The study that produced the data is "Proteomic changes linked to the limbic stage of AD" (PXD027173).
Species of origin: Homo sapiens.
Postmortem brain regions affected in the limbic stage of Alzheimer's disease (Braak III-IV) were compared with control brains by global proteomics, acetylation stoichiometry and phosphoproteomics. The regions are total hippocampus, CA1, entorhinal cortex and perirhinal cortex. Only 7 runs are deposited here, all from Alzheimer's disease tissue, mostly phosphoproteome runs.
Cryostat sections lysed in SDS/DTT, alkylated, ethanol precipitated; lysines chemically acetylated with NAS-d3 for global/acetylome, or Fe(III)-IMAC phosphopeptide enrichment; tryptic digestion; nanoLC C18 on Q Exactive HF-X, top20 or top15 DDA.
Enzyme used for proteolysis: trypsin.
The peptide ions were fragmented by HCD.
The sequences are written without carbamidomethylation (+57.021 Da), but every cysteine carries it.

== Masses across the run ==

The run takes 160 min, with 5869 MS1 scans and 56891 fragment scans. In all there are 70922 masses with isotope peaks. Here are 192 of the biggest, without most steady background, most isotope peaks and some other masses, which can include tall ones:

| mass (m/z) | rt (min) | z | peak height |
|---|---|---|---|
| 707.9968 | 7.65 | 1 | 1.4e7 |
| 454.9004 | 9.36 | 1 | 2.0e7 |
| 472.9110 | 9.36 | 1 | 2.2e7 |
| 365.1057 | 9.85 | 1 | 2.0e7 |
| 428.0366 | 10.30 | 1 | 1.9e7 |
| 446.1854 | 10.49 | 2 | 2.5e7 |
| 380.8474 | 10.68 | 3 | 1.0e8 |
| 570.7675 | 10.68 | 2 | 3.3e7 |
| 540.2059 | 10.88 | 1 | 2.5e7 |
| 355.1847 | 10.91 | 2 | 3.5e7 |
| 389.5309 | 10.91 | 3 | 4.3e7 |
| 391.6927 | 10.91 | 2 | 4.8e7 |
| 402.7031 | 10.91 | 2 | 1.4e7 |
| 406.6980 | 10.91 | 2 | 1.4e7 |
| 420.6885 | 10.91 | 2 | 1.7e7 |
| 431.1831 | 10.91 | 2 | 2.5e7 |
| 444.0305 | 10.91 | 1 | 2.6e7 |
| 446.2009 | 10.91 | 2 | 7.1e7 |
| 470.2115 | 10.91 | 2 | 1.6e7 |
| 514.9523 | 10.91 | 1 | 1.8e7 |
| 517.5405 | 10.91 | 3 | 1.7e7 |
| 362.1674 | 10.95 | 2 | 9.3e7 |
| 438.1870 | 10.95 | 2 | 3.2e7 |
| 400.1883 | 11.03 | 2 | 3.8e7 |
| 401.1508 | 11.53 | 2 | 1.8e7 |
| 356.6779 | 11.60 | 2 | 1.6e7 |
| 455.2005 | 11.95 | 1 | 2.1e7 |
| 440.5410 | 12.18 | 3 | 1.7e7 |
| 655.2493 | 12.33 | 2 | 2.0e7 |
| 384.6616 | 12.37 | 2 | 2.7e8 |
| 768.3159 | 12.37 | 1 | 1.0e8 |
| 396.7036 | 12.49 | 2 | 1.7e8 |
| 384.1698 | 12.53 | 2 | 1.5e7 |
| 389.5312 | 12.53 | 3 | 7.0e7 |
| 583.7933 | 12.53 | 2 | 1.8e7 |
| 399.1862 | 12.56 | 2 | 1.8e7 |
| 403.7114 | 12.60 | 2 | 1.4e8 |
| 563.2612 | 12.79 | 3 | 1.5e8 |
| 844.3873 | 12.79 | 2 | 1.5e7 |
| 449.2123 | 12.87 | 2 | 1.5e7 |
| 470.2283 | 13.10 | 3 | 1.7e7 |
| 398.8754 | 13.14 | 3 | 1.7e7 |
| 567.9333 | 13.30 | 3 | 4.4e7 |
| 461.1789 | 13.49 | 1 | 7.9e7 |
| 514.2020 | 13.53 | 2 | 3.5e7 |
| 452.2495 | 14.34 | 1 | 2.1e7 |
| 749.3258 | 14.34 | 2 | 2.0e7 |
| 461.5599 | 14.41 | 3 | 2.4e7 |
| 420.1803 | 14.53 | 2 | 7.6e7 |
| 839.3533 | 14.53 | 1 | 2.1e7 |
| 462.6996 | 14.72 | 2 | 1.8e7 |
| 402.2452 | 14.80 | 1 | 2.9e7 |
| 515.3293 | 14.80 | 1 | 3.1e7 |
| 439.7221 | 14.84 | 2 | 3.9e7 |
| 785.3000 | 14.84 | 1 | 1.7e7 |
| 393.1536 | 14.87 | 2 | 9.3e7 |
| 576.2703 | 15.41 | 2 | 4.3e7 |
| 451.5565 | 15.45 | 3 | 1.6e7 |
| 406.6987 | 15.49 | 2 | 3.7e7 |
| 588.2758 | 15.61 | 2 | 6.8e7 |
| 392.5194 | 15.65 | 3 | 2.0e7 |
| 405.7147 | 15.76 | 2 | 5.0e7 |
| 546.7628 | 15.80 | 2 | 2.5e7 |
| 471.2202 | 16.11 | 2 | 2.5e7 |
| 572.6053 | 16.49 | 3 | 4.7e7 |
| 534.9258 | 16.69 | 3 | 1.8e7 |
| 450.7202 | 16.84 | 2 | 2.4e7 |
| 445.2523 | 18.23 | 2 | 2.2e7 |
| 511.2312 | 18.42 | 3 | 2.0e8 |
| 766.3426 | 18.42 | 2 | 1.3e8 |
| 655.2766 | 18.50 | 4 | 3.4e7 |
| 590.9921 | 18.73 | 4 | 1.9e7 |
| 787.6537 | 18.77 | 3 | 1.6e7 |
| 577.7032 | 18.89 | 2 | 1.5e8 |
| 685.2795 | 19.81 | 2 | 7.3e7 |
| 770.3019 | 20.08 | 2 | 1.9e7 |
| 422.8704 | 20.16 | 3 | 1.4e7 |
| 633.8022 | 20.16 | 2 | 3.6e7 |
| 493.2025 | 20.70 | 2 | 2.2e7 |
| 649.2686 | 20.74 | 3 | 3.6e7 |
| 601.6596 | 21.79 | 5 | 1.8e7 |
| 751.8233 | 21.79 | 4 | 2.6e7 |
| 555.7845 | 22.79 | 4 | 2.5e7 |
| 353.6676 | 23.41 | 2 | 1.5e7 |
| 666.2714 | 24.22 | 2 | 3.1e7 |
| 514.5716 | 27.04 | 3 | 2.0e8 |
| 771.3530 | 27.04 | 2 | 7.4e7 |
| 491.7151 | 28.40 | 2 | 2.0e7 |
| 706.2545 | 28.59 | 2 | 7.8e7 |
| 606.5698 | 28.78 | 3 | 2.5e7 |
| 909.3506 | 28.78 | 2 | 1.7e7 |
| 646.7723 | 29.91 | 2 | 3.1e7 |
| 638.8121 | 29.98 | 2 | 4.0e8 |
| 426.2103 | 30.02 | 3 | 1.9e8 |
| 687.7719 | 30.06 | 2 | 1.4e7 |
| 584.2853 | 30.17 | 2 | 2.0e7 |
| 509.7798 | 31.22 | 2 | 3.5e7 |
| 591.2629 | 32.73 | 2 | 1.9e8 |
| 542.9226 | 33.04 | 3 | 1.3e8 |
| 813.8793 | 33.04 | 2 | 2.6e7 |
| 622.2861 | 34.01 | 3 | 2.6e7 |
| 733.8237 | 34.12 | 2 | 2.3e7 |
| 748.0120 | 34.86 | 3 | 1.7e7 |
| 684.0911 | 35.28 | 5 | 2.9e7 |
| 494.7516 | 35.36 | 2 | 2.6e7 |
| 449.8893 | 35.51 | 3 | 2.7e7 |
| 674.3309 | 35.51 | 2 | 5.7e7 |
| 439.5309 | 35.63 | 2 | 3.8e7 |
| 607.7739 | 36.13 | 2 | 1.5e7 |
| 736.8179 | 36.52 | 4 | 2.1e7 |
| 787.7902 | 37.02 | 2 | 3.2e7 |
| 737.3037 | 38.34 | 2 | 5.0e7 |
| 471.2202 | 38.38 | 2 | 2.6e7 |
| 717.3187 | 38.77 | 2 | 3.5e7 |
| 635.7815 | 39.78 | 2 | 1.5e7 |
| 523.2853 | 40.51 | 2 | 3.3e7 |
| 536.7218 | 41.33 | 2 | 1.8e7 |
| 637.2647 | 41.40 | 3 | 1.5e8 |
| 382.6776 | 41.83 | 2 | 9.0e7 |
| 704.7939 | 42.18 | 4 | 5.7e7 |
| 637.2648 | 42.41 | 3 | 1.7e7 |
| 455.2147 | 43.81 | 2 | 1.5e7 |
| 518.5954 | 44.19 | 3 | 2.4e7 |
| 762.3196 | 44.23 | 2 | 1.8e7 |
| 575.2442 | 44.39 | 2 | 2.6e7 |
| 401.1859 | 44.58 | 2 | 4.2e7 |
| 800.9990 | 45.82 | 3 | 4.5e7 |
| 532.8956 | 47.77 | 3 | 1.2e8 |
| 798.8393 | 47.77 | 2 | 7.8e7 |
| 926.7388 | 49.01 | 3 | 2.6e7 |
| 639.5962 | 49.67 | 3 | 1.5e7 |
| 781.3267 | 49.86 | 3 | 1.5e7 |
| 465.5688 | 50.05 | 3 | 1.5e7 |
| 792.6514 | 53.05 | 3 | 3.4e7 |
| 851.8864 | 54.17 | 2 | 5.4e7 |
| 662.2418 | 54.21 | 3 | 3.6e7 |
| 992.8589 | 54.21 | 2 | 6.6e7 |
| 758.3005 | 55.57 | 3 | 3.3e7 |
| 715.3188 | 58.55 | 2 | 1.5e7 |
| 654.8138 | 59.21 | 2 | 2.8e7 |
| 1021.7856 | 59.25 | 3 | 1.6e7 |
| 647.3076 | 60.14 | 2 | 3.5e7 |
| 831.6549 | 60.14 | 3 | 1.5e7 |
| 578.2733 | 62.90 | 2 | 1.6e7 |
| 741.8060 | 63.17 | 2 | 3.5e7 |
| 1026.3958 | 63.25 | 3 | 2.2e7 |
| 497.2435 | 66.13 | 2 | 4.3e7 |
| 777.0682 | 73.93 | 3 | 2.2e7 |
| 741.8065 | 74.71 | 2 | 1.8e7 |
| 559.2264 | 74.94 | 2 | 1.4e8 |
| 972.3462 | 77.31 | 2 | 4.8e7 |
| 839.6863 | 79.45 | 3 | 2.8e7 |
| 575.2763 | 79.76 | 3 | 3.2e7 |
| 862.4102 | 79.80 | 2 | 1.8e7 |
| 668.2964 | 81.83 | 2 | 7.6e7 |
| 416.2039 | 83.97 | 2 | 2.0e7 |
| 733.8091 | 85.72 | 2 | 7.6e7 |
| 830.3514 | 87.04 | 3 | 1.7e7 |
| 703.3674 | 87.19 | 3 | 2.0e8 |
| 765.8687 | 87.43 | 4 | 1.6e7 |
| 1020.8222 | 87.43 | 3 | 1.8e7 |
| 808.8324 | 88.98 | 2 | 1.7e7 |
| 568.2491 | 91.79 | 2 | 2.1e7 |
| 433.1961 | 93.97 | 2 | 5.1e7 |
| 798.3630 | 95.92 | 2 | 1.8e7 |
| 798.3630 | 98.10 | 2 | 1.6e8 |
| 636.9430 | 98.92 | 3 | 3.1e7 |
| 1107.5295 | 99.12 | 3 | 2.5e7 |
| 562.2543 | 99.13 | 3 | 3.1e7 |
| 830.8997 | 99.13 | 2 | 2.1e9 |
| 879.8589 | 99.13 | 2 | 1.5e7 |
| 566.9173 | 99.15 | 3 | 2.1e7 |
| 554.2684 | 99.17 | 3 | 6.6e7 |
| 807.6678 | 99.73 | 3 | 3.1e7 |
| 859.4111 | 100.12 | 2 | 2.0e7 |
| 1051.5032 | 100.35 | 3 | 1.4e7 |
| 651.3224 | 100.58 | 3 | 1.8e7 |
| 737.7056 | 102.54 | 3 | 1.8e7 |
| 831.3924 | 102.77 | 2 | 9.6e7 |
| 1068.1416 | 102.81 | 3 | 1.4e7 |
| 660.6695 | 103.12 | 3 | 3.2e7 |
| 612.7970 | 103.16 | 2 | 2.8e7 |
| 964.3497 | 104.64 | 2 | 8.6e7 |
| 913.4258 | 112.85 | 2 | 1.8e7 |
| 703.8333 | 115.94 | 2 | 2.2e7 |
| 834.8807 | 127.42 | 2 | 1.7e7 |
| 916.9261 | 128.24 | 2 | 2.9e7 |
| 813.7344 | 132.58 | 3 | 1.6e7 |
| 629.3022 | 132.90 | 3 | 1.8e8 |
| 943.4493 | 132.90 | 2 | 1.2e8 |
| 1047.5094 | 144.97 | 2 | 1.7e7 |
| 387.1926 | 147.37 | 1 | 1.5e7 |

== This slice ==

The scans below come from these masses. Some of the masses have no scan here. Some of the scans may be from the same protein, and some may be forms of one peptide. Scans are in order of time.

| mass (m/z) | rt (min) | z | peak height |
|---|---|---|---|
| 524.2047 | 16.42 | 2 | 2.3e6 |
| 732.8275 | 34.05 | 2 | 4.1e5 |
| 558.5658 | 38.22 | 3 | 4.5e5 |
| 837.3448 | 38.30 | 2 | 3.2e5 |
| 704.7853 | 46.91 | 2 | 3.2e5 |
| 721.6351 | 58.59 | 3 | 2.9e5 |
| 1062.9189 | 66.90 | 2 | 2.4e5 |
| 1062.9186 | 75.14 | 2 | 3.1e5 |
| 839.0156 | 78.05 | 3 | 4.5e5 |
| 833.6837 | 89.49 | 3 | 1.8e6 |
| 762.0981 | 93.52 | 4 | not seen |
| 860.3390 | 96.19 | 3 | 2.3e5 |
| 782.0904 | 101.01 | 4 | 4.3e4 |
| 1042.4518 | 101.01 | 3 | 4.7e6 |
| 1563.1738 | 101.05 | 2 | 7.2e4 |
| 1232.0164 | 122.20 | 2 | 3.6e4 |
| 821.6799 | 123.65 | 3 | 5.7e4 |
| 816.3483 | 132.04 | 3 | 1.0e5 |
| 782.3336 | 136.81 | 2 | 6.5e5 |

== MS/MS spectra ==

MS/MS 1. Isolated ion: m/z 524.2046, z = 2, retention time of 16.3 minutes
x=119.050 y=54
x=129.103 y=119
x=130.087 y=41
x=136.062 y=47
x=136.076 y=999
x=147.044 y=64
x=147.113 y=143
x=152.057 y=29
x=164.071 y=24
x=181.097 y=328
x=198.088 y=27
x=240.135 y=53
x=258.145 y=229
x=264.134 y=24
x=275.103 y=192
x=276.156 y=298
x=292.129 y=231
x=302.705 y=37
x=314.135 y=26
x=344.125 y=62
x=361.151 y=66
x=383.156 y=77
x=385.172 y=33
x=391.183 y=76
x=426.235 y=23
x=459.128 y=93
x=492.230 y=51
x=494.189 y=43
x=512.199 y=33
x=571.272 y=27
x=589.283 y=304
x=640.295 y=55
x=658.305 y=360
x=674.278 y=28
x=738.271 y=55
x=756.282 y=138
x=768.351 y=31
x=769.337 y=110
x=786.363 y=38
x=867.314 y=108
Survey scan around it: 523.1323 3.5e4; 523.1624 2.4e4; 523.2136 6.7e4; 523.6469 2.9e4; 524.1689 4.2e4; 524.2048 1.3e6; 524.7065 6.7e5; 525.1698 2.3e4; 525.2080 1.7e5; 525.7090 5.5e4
Best candidate: YQS(ph)PTDEK [secure]
Protein: Microtubule-associated protein 1B (MAP1B, P46821)
Labelled peaks: 129.103 = y1-18 | 130.087 = y1-17 | 136.076 = immonium Y | 147.113 = y1 | 258.145 = y2-18 | 264.134 = a2 | 275.103 = b2-17 | 276.156 = y2 | 292.129 = b2 | 314.135 = int(PTD) | 361.151 = b3-98 | 391.183 = y3 | 459.128 = b3 | 492.230 = y4 | 571.272 = y5-18 | 589.283 = y5 | 658.305 = y6-98 | 674.278 = b6-98 | 738.271 = y6-18 | 756.282 = y6 | 786.363 = y7-98 | 867.314 = y7-17

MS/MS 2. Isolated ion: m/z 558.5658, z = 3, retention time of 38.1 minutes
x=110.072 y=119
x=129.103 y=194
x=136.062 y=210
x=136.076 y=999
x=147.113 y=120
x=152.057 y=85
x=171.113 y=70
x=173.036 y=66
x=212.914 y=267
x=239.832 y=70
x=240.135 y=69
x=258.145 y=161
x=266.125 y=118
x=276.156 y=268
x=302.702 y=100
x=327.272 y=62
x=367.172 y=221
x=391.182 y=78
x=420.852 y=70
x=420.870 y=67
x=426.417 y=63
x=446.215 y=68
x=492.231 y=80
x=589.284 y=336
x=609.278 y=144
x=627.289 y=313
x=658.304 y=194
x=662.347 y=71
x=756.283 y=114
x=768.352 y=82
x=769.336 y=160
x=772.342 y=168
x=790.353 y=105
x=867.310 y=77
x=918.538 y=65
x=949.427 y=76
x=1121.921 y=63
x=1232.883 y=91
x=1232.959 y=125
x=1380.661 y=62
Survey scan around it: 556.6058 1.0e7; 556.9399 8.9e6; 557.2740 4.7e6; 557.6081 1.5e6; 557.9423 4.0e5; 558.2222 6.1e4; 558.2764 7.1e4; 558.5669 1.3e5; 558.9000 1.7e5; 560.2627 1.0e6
Compared with scan 1, the neutral mass is about 626.28 Da heavier. The peaks in common include that scan's y1, y2, y3, y4, y5 and y6.
Best candidate: AGHTPYYQS(ph)PTDEK [secure]
Protein: Microtubule-associated protein 1B (MAP1B, P46821)
Labelled peaks: 110.072 = immonium H | 129.103 = y1-18 | 136.076 = immonium Y | 147.113 = y1 | 258.145 = y2-18 | 266.125 = b3 | 276.156 = y2 | 367.172 = b4 | 391.182 = y3 | 446.215 = b5-18 | 492.231 = y4 | 589.284 = y5 | 609.278 = b6-18 | 627.289 = b6 | 658.304 = y6-98 | 756.283 = y6 | 772.342 = b7-18 | 790.353 = b7 | 867.310 = y7-17 | 949.427 = y8-98

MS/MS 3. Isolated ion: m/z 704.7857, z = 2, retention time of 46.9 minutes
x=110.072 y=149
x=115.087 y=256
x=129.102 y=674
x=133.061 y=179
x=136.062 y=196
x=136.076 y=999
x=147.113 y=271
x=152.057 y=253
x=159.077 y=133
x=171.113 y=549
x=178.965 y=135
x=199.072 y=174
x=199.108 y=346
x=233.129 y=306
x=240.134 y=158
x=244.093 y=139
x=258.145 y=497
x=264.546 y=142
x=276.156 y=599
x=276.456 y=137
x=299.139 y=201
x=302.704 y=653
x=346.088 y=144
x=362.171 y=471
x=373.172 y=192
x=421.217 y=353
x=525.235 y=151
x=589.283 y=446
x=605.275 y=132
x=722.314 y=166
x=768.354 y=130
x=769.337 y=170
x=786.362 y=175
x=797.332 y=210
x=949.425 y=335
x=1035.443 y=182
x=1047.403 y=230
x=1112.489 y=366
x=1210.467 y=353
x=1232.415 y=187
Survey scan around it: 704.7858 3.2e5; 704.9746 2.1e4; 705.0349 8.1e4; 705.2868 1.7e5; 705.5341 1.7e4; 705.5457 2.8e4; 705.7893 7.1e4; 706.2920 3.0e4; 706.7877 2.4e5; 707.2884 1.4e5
Compared with scan 2, the neutral mass is about 265.12 Da lighter. Shared peaks include that scan's y1, y2 and y5. Shifted by that mass: that scan's b6 to 362.171 (b3 here), b7 to 525.235 (b4 here).
Best candidate: TPYYQS(ph)PTDEK [secure]
Protein: Microtubule-associated protein 1B (MAP1B, P46821)
Labelled peaks: 129.102 = y1-18 | 136.076 = immonium Y | 147.113 = y1 | 171.113 = a2 | 199.108 = b2 | 258.145 = y2-18 | 276.156 = y2 | 362.171 = b3 | 373.172 = y3-18 | 525.235 = b4 | 589.283 = y5 | 605.275 = y10-98^2 | 722.314 = b6-98 | 786.362 = y7-98 | 949.425 = y8-98 | 1035.443 = b9-98 | 1047.403 = y8 | 1112.489 = y9-98 | 1210.467 = y9

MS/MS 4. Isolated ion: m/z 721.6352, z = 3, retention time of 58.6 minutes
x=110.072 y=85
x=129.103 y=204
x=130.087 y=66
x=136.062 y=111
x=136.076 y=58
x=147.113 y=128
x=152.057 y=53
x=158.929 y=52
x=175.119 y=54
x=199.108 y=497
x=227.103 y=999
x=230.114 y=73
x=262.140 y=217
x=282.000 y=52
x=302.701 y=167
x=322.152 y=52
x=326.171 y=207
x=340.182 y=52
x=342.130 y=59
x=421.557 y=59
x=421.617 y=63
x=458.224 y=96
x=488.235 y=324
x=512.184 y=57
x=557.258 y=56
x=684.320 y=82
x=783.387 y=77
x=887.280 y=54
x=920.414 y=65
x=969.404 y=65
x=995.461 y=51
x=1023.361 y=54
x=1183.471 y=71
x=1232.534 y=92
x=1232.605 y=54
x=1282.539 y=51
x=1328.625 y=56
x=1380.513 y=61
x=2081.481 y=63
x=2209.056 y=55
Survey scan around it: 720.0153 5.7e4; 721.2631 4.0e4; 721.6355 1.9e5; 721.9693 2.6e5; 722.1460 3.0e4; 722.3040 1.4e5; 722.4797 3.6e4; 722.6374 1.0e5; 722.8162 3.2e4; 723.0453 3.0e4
Best candidate: PEVTQEVVEEHCAS(ph)PEDK [secure]
Protein: Microtubule-associated protein 1B (MAP1B, P46821)
Labelled peaks: 110.072 = immonium H | 129.103 = y1-18 | 130.087 = y1-17 | 147.113 = y1 | 199.108 = a2 | 227.103 = b2 | 230.114 = int(TQ) | 262.140 = y2 | 326.171 = b3 | 342.130 = int(PED) | 458.224 = int(EVTQ) | 488.235 = y4 | 512.184 = y8^2 | 557.258 = y5-98 | 684.320 = b6 | 783.387 = b7 | 1023.361 = y8 | 1183.471 = y10-98 | 1282.539 = y11-98 | 1380.513 = y11

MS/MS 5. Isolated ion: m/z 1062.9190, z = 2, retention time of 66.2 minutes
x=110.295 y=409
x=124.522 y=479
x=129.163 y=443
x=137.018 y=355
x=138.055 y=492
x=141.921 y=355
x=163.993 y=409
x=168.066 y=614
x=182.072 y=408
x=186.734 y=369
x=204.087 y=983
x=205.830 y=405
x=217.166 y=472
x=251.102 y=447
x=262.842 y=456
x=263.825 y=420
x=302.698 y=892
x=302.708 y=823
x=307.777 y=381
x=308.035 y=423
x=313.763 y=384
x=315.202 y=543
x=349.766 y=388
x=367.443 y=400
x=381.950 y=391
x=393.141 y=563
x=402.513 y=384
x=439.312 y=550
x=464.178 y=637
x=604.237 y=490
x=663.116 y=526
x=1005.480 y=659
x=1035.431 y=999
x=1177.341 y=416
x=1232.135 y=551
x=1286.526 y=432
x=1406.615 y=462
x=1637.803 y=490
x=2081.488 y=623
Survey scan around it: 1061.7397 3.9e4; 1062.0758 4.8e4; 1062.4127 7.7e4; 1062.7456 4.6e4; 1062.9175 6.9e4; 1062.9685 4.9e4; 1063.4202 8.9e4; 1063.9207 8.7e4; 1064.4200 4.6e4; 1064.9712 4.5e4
Best candidate: DYNASASTIS(ph)PPSSM(ox)EEDK [outside chance]; alternatively DYNASAST(ph)ISPPSSM(ox)EEDK [outside chance]; alternatively DYNAS(ph)ASTISPPSSM(ox)EEDK [outside chance]; alternatively DYNASAS(ph)TISPPSSM(ox)EEDK [outside chance]
Localization is not certain.
Protein: Microtubule-associated protein 1B (MAP1B, P46821), if the peptide is right
Labelled peaks for the leading candidate: 251.102 = a2 | 393.141 = b3 | 464.178 = b4 | 604.237 = b6-18 | 1035.431 = y9

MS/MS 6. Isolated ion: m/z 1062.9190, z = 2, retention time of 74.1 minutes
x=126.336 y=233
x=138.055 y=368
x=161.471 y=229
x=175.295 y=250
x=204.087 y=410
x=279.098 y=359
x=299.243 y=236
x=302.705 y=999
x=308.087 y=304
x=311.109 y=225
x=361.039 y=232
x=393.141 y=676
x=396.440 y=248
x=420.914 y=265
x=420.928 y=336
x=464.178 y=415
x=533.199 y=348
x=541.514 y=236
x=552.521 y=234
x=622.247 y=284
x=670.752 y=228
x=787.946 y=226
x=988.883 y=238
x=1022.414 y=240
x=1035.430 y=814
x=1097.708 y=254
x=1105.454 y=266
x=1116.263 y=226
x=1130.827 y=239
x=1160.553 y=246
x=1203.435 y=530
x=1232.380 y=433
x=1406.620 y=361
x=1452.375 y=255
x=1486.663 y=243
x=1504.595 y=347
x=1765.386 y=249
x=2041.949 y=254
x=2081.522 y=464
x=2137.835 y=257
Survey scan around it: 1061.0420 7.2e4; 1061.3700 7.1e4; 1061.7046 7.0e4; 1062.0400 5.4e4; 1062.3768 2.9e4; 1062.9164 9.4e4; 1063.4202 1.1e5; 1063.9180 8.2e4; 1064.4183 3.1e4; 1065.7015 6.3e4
Best candidate: DYNASASTIS(ph)PPSSM(ox)EEDK [uncertain]; alternatively DYNASAS(ph)TISPPSSM(ox)EEDK [outside chance]; alternatively DYNASAST(ph)ISPPSSM(ox)EEDK [outside chance]
Localization is not certain.
Protein: Microtubule-associated protein 1B (MAP1B, P46821)
Labelled peaks for the leading candidate: 279.098 = b2 | 393.141 = b3 | 464.178 = b4 | 533.199 = b5-18 | 622.247 = b6 | 1035.430 = y9

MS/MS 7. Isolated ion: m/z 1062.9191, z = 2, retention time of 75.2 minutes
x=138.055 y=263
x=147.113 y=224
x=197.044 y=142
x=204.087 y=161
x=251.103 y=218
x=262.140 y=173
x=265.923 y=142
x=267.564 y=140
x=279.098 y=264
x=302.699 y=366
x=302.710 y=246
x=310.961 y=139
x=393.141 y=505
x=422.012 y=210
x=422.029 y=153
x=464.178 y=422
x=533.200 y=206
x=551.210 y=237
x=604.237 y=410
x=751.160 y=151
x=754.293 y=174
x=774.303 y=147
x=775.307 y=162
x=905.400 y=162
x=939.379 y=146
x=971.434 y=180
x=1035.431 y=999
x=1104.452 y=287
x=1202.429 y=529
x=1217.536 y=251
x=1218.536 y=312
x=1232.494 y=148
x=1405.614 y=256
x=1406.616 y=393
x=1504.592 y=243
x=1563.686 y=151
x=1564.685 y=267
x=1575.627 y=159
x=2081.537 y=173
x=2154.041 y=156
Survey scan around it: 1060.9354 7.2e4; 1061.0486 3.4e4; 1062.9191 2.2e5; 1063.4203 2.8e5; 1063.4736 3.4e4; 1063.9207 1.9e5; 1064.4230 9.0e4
Best candidate: DYNASASTIS(ph)PPSSM(ox)EEDK [secure]
Protein: Microtubule-associated protein 1B (MAP1B, P46821)
Labelled peaks: 147.113 = y1 | 251.103 = a2 | 262.140 = y2 | 279.098 = b2 | 393.141 = b3 | 464.178 = b4 | 533.200 = b5-18 | 551.210 = b5 | 604.237 = b6-18 | 754.293 = y6 | 905.400 = b9-18 | 971.434 = y9-64 | 1035.431 = y9 | 1104.452 = y10-98 | 1202.429 = y10 | 1217.536 = y11-98 | 1218.536 = y11-98 iso1 | 1405.614 = y13-98 | 1406.616 = y13-98 iso1 | 1563.686 = y15-98 | 1564.685 = y15-98 iso1

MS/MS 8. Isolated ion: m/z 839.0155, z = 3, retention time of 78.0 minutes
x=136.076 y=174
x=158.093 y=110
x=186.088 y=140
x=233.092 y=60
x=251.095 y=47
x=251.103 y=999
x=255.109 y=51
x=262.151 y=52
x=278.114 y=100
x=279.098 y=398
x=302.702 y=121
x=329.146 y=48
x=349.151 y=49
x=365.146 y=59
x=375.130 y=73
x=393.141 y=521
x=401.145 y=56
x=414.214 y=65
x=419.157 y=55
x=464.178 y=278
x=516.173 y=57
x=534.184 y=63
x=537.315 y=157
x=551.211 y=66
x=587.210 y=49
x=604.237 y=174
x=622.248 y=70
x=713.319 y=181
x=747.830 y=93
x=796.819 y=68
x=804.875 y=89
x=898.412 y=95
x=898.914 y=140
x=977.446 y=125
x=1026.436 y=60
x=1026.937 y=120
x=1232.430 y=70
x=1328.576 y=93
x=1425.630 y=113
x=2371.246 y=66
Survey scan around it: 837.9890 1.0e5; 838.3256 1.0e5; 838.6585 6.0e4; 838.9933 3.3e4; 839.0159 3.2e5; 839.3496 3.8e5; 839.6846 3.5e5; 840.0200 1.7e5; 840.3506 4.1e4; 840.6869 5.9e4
Compared with scan 7, this peptide measures about 390.20 Da heavier. Shared peaks include scan 7's b2, b3, b4 and b5. Moved by the same mass: that scan's y1 to 537.315 (y4 here), y9 to 1425.630 (y12 here).
Best candidate: DYNASASTIS(ph)PPSSM(ox)EEDKFSR [probable]
Protein: Microtubule-associated protein 1B (MAP1B, P46821)
Labelled peaks: 136.076 = immonium Y | 158.093 = y1-17 | 186.088 = int(NA) | 251.103 = a2 | 262.151 = y2 | 278.114 = int(YN) | 279.098 = b2 | 349.151 = int(YNA) | 365.146 = a3 | 375.130 = b3-18 | 393.141 = b3 | 419.157 = int(PSSM(ox)) | 464.178 = b4 | 534.184 = b5-17 | 537.315 = y4 | 551.211 = b5 | 604.237 = b6-18 | 622.248 = b6 | 713.319 = y12^2 | 747.830 = y13-98^2 | 796.819 = y13^2 | 898.412 = y16-98^2 | 898.914 = y16-98^2 iso1 | 977.446 = y18-98^2 | 1026.436 = y18^2 | 1026.937 = y18^2 iso1 | 1328.576 = y11 | 1425.630 = y12

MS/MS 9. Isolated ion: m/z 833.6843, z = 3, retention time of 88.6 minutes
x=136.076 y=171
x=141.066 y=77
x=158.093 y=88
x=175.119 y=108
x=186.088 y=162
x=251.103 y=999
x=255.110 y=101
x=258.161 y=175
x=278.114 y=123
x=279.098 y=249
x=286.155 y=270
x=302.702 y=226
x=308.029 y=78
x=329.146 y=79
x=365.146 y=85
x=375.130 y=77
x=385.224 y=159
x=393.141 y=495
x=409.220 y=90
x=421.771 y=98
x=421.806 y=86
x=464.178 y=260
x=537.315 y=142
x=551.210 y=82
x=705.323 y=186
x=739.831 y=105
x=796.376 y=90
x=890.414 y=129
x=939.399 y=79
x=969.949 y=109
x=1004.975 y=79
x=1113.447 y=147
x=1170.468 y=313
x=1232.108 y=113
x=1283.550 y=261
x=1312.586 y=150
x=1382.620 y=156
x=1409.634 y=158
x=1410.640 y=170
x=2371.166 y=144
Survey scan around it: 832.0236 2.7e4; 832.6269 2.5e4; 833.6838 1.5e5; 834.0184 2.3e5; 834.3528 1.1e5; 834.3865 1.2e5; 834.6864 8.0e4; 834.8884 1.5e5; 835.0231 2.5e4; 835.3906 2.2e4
Compared with scan 8, the neutral mass is about 15.99 Da lighter. The peaks in common include that scan's b2, b3, b4, b5 and y4. Moved by the same mass, divided by the ion's charge: scan 8's y11 to 1312.586, y12 to 1409.634, y12^2 to 705.323.
Best candidate: DYNASASTIS(ph)PPSSMEEDKFSR [secure]
Protein: Microtubule-associated protein 1B (MAP1B, P46821)
Labelled peaks: 136.076 = immonium Y | 158.093 = y1-17 | 175.119 = y1 | 186.088 = int(NA) | 251.103 = a2 | 278.114 = int(YN) | 279.098 = b2 | 365.146 = a3 | 375.130 = b3-18 | 393.141 = b3 | 409.220 = y3 | 464.178 = b4 | 537.315 = y4 | 551.210 = b5 | 705.323 = y12^2 | 739.831 = y13-98^2 | 796.376 = y14-98^2 | 890.414 = y16-98^2 | 939.399 = y16^2 | 1004.975 = y19-98^2 | 1312.586 = y11 | 1409.634 = y12 | 1410.640 = y12 iso1

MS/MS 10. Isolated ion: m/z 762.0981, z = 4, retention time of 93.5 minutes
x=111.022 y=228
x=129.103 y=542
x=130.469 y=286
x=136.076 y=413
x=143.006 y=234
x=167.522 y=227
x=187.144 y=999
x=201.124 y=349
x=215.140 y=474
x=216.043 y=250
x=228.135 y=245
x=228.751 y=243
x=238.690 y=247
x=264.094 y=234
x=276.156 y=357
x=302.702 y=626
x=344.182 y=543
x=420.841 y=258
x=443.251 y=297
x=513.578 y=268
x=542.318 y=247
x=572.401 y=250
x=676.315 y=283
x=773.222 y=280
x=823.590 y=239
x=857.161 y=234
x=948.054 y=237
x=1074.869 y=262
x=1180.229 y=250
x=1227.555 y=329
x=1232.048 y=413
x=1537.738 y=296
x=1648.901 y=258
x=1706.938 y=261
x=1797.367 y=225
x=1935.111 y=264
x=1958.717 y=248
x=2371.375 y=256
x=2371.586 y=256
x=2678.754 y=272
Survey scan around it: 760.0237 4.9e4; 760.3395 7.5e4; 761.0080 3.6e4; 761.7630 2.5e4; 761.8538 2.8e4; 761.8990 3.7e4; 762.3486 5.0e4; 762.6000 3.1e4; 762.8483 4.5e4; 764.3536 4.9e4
Best candidate: TLEVVS(ph)PSQSVTGSAGHTPYYQSPTDEK [outside chance]; alternatively TLEVVSPSQSVTGSAGHT(ph)PYYQSPTDEK [outside chance]; alternatively TLEVVSPSQS(ph)VTGSAGHTPYYQSPTDEK [outside chance]; alternatively TLEVVSPS(ph)QSVTGSAGHTPYYQSPTDEK [outside chance]
Localization is not certain.
Protein: Microtubule-associated protein 1B (MAP1B, P46821), if the peptide is right
Labelled peaks for the leading candidate: 129.103 = y1-18 | 136.076 = immonium Y | 187.144 = a2 | 215.140 = b2 | 276.156 = y2 | 344.182 = b3 | 443.251 = b4 | 542.318 = b5 | 676.315 = y6 | 1227.555 = y10

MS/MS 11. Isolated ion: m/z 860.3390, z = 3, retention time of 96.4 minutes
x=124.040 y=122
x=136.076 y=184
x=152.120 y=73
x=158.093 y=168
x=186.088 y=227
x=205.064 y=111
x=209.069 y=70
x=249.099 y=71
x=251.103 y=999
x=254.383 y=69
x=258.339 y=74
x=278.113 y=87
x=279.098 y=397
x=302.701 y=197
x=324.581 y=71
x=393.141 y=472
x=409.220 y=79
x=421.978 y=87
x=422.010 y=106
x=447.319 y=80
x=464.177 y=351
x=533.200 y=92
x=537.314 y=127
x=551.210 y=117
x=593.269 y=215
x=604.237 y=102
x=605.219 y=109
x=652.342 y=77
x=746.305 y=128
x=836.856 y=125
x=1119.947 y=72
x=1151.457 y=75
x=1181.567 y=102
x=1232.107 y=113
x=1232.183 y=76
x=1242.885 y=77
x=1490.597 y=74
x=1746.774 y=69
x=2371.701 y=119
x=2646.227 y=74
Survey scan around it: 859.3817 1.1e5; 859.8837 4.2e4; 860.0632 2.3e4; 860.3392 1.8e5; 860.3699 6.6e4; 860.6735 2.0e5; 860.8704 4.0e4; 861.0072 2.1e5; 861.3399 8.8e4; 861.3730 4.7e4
Best candidate: DYNASASTIS(ph)PPSS(ph)MEEDKFSR [outside chance]; alternatively DYNASASTIS(ph)PPS(ph)SMEEDKFSR [outside chance]; alternatively DYNASASTISPPS(ph)S(ph)MEEDKFSR [outside chance]; alternatively DYNASAS(ph)TIS(ph)PPSSMEEDKFSR [outside chance]
Localization is not certain.
Protein: Microtubule-associated protein 1B (MAP1B, P46821), if the peptide is right
Labelled peaks for the leading candidate: 136.076 = immonium Y | 158.093 = y1-17 | 186.088 = int(NA) | 251.103 = a2 | 278.113 = int(YN) | 279.098 = b2 | 393.141 = b3 | 409.220 = y3 | 464.177 = b4 | 533.200 = b5-18 | 537.314 = y4 | 551.210 = b5 | 604.237 = b6-18 | 605.219 = b6-17 | 652.342 = y5

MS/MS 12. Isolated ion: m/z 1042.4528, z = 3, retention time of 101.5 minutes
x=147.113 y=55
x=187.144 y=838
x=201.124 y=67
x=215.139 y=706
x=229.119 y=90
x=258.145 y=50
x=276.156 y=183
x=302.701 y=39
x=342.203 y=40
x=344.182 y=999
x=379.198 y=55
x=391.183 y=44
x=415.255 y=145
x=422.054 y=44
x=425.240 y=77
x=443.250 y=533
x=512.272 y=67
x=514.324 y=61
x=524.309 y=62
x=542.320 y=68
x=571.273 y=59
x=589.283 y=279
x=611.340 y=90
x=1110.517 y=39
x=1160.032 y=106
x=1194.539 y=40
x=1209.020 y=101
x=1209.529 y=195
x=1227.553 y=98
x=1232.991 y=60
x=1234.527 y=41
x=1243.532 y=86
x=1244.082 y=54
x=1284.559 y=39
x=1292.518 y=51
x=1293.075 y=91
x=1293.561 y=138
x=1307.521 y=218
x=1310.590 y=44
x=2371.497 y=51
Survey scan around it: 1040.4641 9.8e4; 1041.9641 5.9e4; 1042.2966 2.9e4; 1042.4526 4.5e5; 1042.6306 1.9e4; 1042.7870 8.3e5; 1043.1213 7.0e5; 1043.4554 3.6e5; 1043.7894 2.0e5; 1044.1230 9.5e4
Compared with scan 2, this peptide measures about 1451.66 Da heavier. Recurring here: that scan's y1, y2, y3 and y5.
Best candidate: TLEVVS(ph)PSQSVTGSAGHTPYYQS(ph)PTDEK [probable]
Protein: Microtubule-associated protein 1B (MAP1B, P46821)
Labelled peaks: 147.113 = y1 | 187.144 = a2 | 201.124 = int(VT) | 215.139 = b2 | 229.119 = int(EV) | 258.145 = y2-18 | 276.156 = y2 | 342.203 = int(LEV) | 344.182 = b3 | 391.183 = y3 | 415.255 = a4 | 425.240 = b4-18 | 443.250 = b4 | 514.324 = a5 | 524.309 = b5-18 | 542.320 = b5 | 571.273 = y5-18 | 589.283 = y5 | 611.340 = b6-98 | 1160.032 = y22-98^2 | 1209.020 = y22^2 | 1209.529 = y22^2 iso1 | 1243.532 = y23-98^2 | 1292.518 = y23^2 | 1293.075 = y24-98^2 | 1307.521 = y10 | 1310.590 = y11-98

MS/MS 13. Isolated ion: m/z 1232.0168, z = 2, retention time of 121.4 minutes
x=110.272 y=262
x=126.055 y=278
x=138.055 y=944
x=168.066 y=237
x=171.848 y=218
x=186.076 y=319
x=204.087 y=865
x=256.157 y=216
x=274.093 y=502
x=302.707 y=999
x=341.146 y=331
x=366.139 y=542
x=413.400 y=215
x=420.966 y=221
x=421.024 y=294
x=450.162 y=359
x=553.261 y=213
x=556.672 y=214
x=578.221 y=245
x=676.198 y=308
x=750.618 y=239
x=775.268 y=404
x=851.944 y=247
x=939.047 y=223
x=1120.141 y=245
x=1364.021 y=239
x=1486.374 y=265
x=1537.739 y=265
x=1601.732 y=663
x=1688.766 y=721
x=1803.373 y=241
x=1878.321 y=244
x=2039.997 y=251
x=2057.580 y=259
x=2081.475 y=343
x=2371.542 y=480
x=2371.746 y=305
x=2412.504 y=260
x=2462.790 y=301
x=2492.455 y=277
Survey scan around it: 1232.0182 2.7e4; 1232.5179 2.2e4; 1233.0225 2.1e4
Best candidate: (pyro)-QGS(ph)PDQVSPVSEM(ox)TSTSLYQDK [uncertain]
Protein: Microtubule-associated protein 1B (MAP1B, P46821), if the peptide is right
Labelled peaks: 341.146 = int(PDQ) | 450.162 = b5-98 | 553.261 = y4 | 578.221 = b6-98 | 676.198 = b6 | 775.268 = b7 | 1537.739 = y14-64 | 1601.732 = y14 | 1688.766 = y15

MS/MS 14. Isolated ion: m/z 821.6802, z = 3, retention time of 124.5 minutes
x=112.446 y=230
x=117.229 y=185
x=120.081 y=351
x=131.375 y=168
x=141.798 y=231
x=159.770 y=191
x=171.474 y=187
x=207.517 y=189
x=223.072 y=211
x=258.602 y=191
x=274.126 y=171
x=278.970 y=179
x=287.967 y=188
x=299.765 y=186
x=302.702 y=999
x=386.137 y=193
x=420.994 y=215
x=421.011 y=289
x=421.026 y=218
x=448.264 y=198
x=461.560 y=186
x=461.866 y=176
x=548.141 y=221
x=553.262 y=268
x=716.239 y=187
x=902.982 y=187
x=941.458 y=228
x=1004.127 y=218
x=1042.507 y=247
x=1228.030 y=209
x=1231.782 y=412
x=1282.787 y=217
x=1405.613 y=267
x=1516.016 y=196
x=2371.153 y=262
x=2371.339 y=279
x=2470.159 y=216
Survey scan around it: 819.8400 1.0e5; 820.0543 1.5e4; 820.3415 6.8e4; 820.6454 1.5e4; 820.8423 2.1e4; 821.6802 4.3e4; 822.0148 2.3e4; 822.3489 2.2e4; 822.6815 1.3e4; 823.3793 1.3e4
Best candidate: (pyro)-QGS(ph)PDQVSPVSEM(ox)TSTSLYQDK [outside chance]; alternatively (pyro)-QGSPDQVS(ph)PVSEM(ox)TSTSLYQDK [outside chance]
Localization is not certain.
Protein: Microtubule-associated protein 1B (MAP1B, P46821), if the peptide is right
Labelled peaks for the leading candidate: 548.141 = b5 | 553.262 = y4 | 941.458 = y8 | 1042.507 = y9 | 1405.613 = y12

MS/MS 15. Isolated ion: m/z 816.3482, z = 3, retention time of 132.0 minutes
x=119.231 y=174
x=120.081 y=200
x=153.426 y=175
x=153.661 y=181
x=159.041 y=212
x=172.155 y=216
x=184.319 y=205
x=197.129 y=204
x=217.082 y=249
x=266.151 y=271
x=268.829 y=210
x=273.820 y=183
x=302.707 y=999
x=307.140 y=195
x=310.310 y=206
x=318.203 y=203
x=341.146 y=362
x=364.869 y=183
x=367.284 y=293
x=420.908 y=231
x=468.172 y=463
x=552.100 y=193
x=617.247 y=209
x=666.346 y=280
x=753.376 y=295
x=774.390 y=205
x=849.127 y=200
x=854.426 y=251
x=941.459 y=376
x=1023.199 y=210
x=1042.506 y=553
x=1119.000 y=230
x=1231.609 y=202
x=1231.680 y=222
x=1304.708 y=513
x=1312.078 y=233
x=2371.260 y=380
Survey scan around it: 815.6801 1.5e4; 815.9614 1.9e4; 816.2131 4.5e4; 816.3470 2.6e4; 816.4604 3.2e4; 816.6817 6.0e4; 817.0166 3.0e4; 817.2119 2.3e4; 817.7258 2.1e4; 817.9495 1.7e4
Best candidate: (pyro)-QGSPDQVS(ph)PVSEMTSTSLYQDK [favoured]; alternatively (pyro)-QGSPDQVSPVS(ph)EMTSTSLYQDK [outside chance]
Localization is not certain.
Protein: Microtubule-associated protein 1B (MAP1B, P46821)
Labelled peaks for the leading candidate: 341.146 = int(PDQ) | 468.172 = b5 | 666.346 = y5 | 753.376 = y6 | 854.426 = y7 | 941.459 = y8 | 1042.506 = y9

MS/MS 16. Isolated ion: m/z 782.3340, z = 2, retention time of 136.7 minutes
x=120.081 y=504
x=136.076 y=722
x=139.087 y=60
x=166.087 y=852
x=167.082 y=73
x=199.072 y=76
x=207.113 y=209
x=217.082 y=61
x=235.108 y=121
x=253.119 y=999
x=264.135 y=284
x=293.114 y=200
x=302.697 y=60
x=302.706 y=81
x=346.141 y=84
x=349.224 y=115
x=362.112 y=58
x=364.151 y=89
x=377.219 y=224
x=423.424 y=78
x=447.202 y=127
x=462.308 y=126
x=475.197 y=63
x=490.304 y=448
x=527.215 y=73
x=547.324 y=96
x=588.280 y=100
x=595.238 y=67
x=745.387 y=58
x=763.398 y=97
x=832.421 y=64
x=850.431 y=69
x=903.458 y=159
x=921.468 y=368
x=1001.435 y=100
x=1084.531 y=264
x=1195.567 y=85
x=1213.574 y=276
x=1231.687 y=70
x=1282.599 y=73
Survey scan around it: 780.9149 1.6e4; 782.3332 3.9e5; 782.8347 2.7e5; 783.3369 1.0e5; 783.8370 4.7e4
Best candidate: S(ph)PPLIGSESAYESF [secure]
Protein: Microtubule-associated protein 1B (MAP1B, P46821)
Labelled peaks: 120.081 = immonium F | 136.076 = immonium Y | 166.087 = y1 | 167.082 = b2-98 | 199.072 = int(SE-18) | 217.082 = int(SE) | 235.108 = y2-18 | 253.119 = y2 | 264.135 = b3-98 | 293.114 = int(YE) | 362.112 = b3 | 364.151 = y3-18 | 377.219 = b4-98 | 447.202 = a4 | 475.197 = b4 | 490.304 = b5-98 | 527.215 = y4-18 | 547.324 = b6-98 | 588.280 = b5 | 763.398 = b8-98 | 850.431 = b9-98 | 921.468 = b10-98 | 1001.435 = b10-18 | 1084.531 = b11-98 | 1213.574 = b12-98

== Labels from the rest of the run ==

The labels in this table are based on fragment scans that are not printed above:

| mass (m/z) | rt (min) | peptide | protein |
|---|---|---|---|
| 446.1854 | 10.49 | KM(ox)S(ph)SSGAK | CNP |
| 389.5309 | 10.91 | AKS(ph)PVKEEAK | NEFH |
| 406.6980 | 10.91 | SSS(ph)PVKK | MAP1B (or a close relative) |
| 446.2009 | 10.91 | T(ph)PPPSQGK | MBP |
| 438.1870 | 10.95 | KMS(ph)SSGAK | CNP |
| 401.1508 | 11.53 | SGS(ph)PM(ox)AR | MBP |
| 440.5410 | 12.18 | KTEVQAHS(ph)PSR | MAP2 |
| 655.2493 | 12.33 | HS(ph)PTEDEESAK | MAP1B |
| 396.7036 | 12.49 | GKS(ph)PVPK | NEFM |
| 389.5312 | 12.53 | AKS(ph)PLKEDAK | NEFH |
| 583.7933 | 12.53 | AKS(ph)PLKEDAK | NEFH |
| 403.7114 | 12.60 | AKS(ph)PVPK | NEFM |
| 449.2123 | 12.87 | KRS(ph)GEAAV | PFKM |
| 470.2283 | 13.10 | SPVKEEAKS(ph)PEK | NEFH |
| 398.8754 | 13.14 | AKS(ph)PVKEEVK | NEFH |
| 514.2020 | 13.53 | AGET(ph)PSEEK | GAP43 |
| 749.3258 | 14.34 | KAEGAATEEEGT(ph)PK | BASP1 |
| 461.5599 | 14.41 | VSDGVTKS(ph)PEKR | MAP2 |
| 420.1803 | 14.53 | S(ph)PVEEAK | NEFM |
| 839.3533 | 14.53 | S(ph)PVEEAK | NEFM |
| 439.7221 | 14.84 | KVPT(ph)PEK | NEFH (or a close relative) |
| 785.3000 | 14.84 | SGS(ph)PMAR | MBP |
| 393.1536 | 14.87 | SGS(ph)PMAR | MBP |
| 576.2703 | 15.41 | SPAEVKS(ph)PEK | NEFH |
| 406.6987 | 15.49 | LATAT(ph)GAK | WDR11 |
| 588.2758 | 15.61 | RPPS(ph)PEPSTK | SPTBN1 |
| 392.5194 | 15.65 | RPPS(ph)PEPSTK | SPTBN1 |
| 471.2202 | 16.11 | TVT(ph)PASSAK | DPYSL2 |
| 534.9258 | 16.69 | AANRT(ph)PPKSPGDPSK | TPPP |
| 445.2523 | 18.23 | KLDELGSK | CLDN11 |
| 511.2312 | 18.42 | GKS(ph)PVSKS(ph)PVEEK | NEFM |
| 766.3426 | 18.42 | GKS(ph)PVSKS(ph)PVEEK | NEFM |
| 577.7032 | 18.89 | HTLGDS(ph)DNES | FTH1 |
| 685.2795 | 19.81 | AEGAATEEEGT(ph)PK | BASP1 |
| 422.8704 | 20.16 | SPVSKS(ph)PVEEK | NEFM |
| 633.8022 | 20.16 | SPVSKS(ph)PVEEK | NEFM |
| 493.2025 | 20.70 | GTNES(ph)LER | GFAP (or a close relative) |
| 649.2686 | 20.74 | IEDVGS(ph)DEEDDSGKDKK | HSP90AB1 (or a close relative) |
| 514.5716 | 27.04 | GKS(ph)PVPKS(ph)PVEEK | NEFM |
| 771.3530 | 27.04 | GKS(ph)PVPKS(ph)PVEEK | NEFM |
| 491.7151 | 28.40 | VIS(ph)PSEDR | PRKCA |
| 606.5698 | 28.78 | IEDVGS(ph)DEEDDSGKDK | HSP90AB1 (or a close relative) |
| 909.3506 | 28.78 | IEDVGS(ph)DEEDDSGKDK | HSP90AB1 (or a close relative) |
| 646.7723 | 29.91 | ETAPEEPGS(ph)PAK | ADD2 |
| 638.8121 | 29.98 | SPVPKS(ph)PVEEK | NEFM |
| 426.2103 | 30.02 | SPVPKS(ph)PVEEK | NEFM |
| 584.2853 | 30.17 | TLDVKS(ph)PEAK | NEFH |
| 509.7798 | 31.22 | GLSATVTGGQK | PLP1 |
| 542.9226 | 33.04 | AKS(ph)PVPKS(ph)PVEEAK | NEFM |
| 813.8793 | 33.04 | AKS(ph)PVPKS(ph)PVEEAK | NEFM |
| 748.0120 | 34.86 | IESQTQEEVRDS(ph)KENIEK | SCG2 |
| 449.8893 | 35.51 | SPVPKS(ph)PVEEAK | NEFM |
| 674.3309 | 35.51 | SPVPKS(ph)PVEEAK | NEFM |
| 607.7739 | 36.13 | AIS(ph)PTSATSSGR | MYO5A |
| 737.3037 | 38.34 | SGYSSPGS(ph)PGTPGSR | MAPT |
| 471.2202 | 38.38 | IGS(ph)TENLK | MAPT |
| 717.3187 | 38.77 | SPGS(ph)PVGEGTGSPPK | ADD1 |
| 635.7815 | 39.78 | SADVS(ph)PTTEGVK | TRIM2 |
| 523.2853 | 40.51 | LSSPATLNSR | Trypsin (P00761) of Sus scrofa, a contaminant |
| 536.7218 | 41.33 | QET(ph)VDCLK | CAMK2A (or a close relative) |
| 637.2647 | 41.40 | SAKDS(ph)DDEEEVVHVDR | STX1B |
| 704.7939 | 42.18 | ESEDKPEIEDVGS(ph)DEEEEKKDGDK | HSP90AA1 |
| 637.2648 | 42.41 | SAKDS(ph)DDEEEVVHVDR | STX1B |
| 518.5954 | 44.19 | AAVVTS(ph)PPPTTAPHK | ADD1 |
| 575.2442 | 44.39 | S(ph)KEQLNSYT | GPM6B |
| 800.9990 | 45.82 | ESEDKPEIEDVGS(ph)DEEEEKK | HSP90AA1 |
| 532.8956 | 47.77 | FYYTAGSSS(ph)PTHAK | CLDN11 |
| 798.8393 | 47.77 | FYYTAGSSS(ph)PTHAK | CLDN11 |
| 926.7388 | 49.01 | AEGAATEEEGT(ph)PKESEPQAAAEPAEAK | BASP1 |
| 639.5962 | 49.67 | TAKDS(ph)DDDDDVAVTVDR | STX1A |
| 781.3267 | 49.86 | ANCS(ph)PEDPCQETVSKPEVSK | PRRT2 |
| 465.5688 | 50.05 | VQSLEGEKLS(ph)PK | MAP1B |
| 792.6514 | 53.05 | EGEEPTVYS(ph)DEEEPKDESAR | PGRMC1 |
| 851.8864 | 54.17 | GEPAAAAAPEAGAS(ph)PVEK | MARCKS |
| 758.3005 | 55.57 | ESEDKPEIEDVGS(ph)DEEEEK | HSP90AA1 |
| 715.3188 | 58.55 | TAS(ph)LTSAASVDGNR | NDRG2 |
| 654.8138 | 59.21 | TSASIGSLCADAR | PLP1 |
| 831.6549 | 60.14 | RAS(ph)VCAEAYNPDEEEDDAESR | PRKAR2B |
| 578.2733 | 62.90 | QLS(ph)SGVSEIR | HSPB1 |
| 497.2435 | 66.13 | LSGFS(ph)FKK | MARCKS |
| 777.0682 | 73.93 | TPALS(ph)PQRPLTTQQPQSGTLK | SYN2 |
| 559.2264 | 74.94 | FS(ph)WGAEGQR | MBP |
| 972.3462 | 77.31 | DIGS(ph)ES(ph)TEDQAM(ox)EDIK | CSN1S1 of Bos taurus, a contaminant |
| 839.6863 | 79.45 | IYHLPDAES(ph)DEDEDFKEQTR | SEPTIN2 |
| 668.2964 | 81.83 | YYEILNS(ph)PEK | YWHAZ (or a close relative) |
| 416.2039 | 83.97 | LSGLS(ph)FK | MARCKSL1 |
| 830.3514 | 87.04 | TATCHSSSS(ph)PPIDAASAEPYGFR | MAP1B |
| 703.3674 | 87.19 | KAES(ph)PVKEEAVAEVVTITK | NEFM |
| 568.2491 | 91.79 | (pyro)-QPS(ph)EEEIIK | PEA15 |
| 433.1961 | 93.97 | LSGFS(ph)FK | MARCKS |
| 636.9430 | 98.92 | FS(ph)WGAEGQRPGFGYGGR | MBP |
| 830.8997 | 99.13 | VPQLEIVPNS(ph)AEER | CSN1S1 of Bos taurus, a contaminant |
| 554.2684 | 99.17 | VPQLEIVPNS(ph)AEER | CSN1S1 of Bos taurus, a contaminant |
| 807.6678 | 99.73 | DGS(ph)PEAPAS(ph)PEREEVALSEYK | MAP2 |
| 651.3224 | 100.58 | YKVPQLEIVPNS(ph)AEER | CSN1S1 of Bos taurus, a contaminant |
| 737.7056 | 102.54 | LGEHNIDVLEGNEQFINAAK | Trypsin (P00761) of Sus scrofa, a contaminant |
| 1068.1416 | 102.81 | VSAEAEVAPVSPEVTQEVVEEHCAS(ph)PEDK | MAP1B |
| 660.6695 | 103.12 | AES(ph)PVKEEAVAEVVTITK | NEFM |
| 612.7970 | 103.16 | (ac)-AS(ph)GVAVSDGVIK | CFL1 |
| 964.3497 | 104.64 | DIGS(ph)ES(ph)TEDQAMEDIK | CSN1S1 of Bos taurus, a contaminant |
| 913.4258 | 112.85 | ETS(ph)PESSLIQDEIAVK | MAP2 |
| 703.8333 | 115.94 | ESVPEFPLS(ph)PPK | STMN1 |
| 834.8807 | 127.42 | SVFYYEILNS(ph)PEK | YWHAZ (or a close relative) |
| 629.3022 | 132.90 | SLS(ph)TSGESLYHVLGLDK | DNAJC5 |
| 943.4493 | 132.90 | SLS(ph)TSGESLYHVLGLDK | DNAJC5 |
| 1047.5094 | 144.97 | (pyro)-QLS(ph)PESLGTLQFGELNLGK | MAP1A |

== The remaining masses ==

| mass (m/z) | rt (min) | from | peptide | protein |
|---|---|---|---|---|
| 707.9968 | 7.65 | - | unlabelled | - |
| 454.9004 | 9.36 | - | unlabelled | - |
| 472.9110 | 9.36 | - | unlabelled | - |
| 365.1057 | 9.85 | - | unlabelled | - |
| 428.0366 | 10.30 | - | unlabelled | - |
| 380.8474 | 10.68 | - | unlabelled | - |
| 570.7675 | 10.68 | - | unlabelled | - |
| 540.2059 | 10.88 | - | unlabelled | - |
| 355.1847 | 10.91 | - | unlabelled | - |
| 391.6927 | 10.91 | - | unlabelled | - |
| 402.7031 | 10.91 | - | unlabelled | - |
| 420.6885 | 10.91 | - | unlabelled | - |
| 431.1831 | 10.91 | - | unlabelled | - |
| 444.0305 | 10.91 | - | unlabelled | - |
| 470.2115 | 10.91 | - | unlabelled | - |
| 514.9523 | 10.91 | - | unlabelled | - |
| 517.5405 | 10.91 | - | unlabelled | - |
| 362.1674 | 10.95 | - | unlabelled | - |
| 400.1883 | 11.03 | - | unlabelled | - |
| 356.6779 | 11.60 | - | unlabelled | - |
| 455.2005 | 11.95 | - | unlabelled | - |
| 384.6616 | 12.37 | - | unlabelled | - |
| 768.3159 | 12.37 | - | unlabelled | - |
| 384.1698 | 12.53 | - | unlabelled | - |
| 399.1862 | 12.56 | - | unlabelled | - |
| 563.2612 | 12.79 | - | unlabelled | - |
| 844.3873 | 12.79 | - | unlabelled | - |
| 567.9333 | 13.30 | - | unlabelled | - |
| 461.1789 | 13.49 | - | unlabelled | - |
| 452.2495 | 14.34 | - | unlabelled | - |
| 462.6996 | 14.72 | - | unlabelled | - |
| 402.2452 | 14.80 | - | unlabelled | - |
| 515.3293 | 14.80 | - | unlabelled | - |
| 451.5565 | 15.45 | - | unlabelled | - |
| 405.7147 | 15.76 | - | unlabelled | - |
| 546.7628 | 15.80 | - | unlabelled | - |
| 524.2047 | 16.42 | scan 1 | YQS(ph)PTDEK | MAP1B |
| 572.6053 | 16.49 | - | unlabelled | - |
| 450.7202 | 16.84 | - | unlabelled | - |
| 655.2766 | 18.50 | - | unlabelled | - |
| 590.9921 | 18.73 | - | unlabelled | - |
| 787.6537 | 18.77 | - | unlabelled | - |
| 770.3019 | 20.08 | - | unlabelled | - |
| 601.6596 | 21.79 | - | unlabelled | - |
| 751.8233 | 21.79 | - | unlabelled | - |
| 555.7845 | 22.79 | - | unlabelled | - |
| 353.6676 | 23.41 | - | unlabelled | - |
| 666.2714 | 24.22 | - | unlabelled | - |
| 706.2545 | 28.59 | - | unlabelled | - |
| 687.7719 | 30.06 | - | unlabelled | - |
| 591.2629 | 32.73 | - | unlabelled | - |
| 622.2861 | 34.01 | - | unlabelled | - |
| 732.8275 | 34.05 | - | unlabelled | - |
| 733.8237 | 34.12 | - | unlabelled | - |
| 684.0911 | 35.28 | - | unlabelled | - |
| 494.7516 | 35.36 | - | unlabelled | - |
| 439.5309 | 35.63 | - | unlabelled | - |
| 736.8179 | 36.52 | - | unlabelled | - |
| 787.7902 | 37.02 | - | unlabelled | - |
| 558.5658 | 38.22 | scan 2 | AGHTPYYQS(ph)PTDEK | MAP1B |
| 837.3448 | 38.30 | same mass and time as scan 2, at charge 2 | AGHTPYYQS(ph)PTDEK | MAP1B |
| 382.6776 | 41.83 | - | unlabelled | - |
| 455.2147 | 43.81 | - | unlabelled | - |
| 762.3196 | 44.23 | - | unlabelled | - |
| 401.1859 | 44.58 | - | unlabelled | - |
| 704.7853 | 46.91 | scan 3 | TPYYQS(ph)PTDEK | MAP1B |
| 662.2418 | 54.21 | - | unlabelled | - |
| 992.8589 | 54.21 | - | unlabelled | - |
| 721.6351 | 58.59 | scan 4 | PEVTQEVVEEHCAS(ph)PEDK | MAP1B |
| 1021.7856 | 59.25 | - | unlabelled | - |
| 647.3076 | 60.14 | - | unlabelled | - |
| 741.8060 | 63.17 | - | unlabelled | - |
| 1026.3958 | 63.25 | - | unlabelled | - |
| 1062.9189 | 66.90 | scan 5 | DYNASASTIS(ph)PPSSM(ox)EEDK (only a guess) | MAP1B, if the peptide is right |
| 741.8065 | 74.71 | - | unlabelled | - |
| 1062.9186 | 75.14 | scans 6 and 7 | DYNASASTIS(ph)PPSSM(ox)EEDK | MAP1B |
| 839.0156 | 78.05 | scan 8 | DYNASASTIS(ph)PPSSM(ox)EEDKFSR | MAP1B |
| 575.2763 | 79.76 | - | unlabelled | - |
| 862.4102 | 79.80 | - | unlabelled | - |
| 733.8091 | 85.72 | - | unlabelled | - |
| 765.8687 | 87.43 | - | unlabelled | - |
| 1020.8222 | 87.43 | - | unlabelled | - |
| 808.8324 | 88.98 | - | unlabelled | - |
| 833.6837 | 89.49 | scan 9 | DYNASASTIS(ph)PPSSMEEDKFSR | MAP1B |
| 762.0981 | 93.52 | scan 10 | TLEVVS(ph)PSQSVTGSAGHTPYYQSPTDEK (only a guess) | MAP1B, if the peptide is right |
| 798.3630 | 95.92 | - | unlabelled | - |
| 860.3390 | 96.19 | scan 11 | DYNASASTIS(ph)PPSS(ph)MEEDKFSR (only a guess) | MAP1B, if the peptide is right |
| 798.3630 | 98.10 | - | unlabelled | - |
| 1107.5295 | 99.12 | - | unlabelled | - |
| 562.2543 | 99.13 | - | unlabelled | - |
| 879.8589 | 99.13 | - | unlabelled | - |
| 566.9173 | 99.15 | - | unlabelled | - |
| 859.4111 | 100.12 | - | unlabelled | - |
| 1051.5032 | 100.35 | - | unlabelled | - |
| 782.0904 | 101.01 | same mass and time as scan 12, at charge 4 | TLEVVS(ph)PSQSVTGSAGHTPYYQS(ph)PTDEK | MAP1B |
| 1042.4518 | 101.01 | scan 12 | TLEVVS(ph)PSQSVTGSAGHTPYYQS(ph)PTDEK | MAP1B |
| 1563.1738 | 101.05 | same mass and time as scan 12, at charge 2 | TLEVVS(ph)PSQSVTGSAGHTPYYQS(ph)PTDEK | MAP1B |
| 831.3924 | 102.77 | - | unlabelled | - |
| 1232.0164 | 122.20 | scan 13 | (pyro)-QGS(ph)PDQVSPVSEM(ox)TSTSLYQDK (uncertain) | MAP1B, if the peptide is right |
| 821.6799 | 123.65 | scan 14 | (pyro)-QGS(ph)PDQVSPVSEM(ox)TSTSLYQDK (only a guess) | MAP1B, if the peptide is right |
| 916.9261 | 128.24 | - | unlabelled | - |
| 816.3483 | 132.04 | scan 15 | (pyro)-QGSPDQVS(ph)PVSEMTSTSLYQDK (site uncertain) | MAP1B |
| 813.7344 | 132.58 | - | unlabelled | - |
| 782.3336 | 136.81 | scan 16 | S(ph)PPLIGSESAYESF | MAP1B |
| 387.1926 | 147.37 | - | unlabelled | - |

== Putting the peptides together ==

- Scans 1, 2, 3, 4, 6, 7, 8, 9, 12, 15 and 16: 9 peptides of Microtubule-associated protein 1B (MAP1B, P46821). These scans cover residues 1199-1220, 1299-1344, 1400-1413 and 1436-1457 of its 2468 residues. Scans 5, 10, 11, 13 and 14 may belong here too.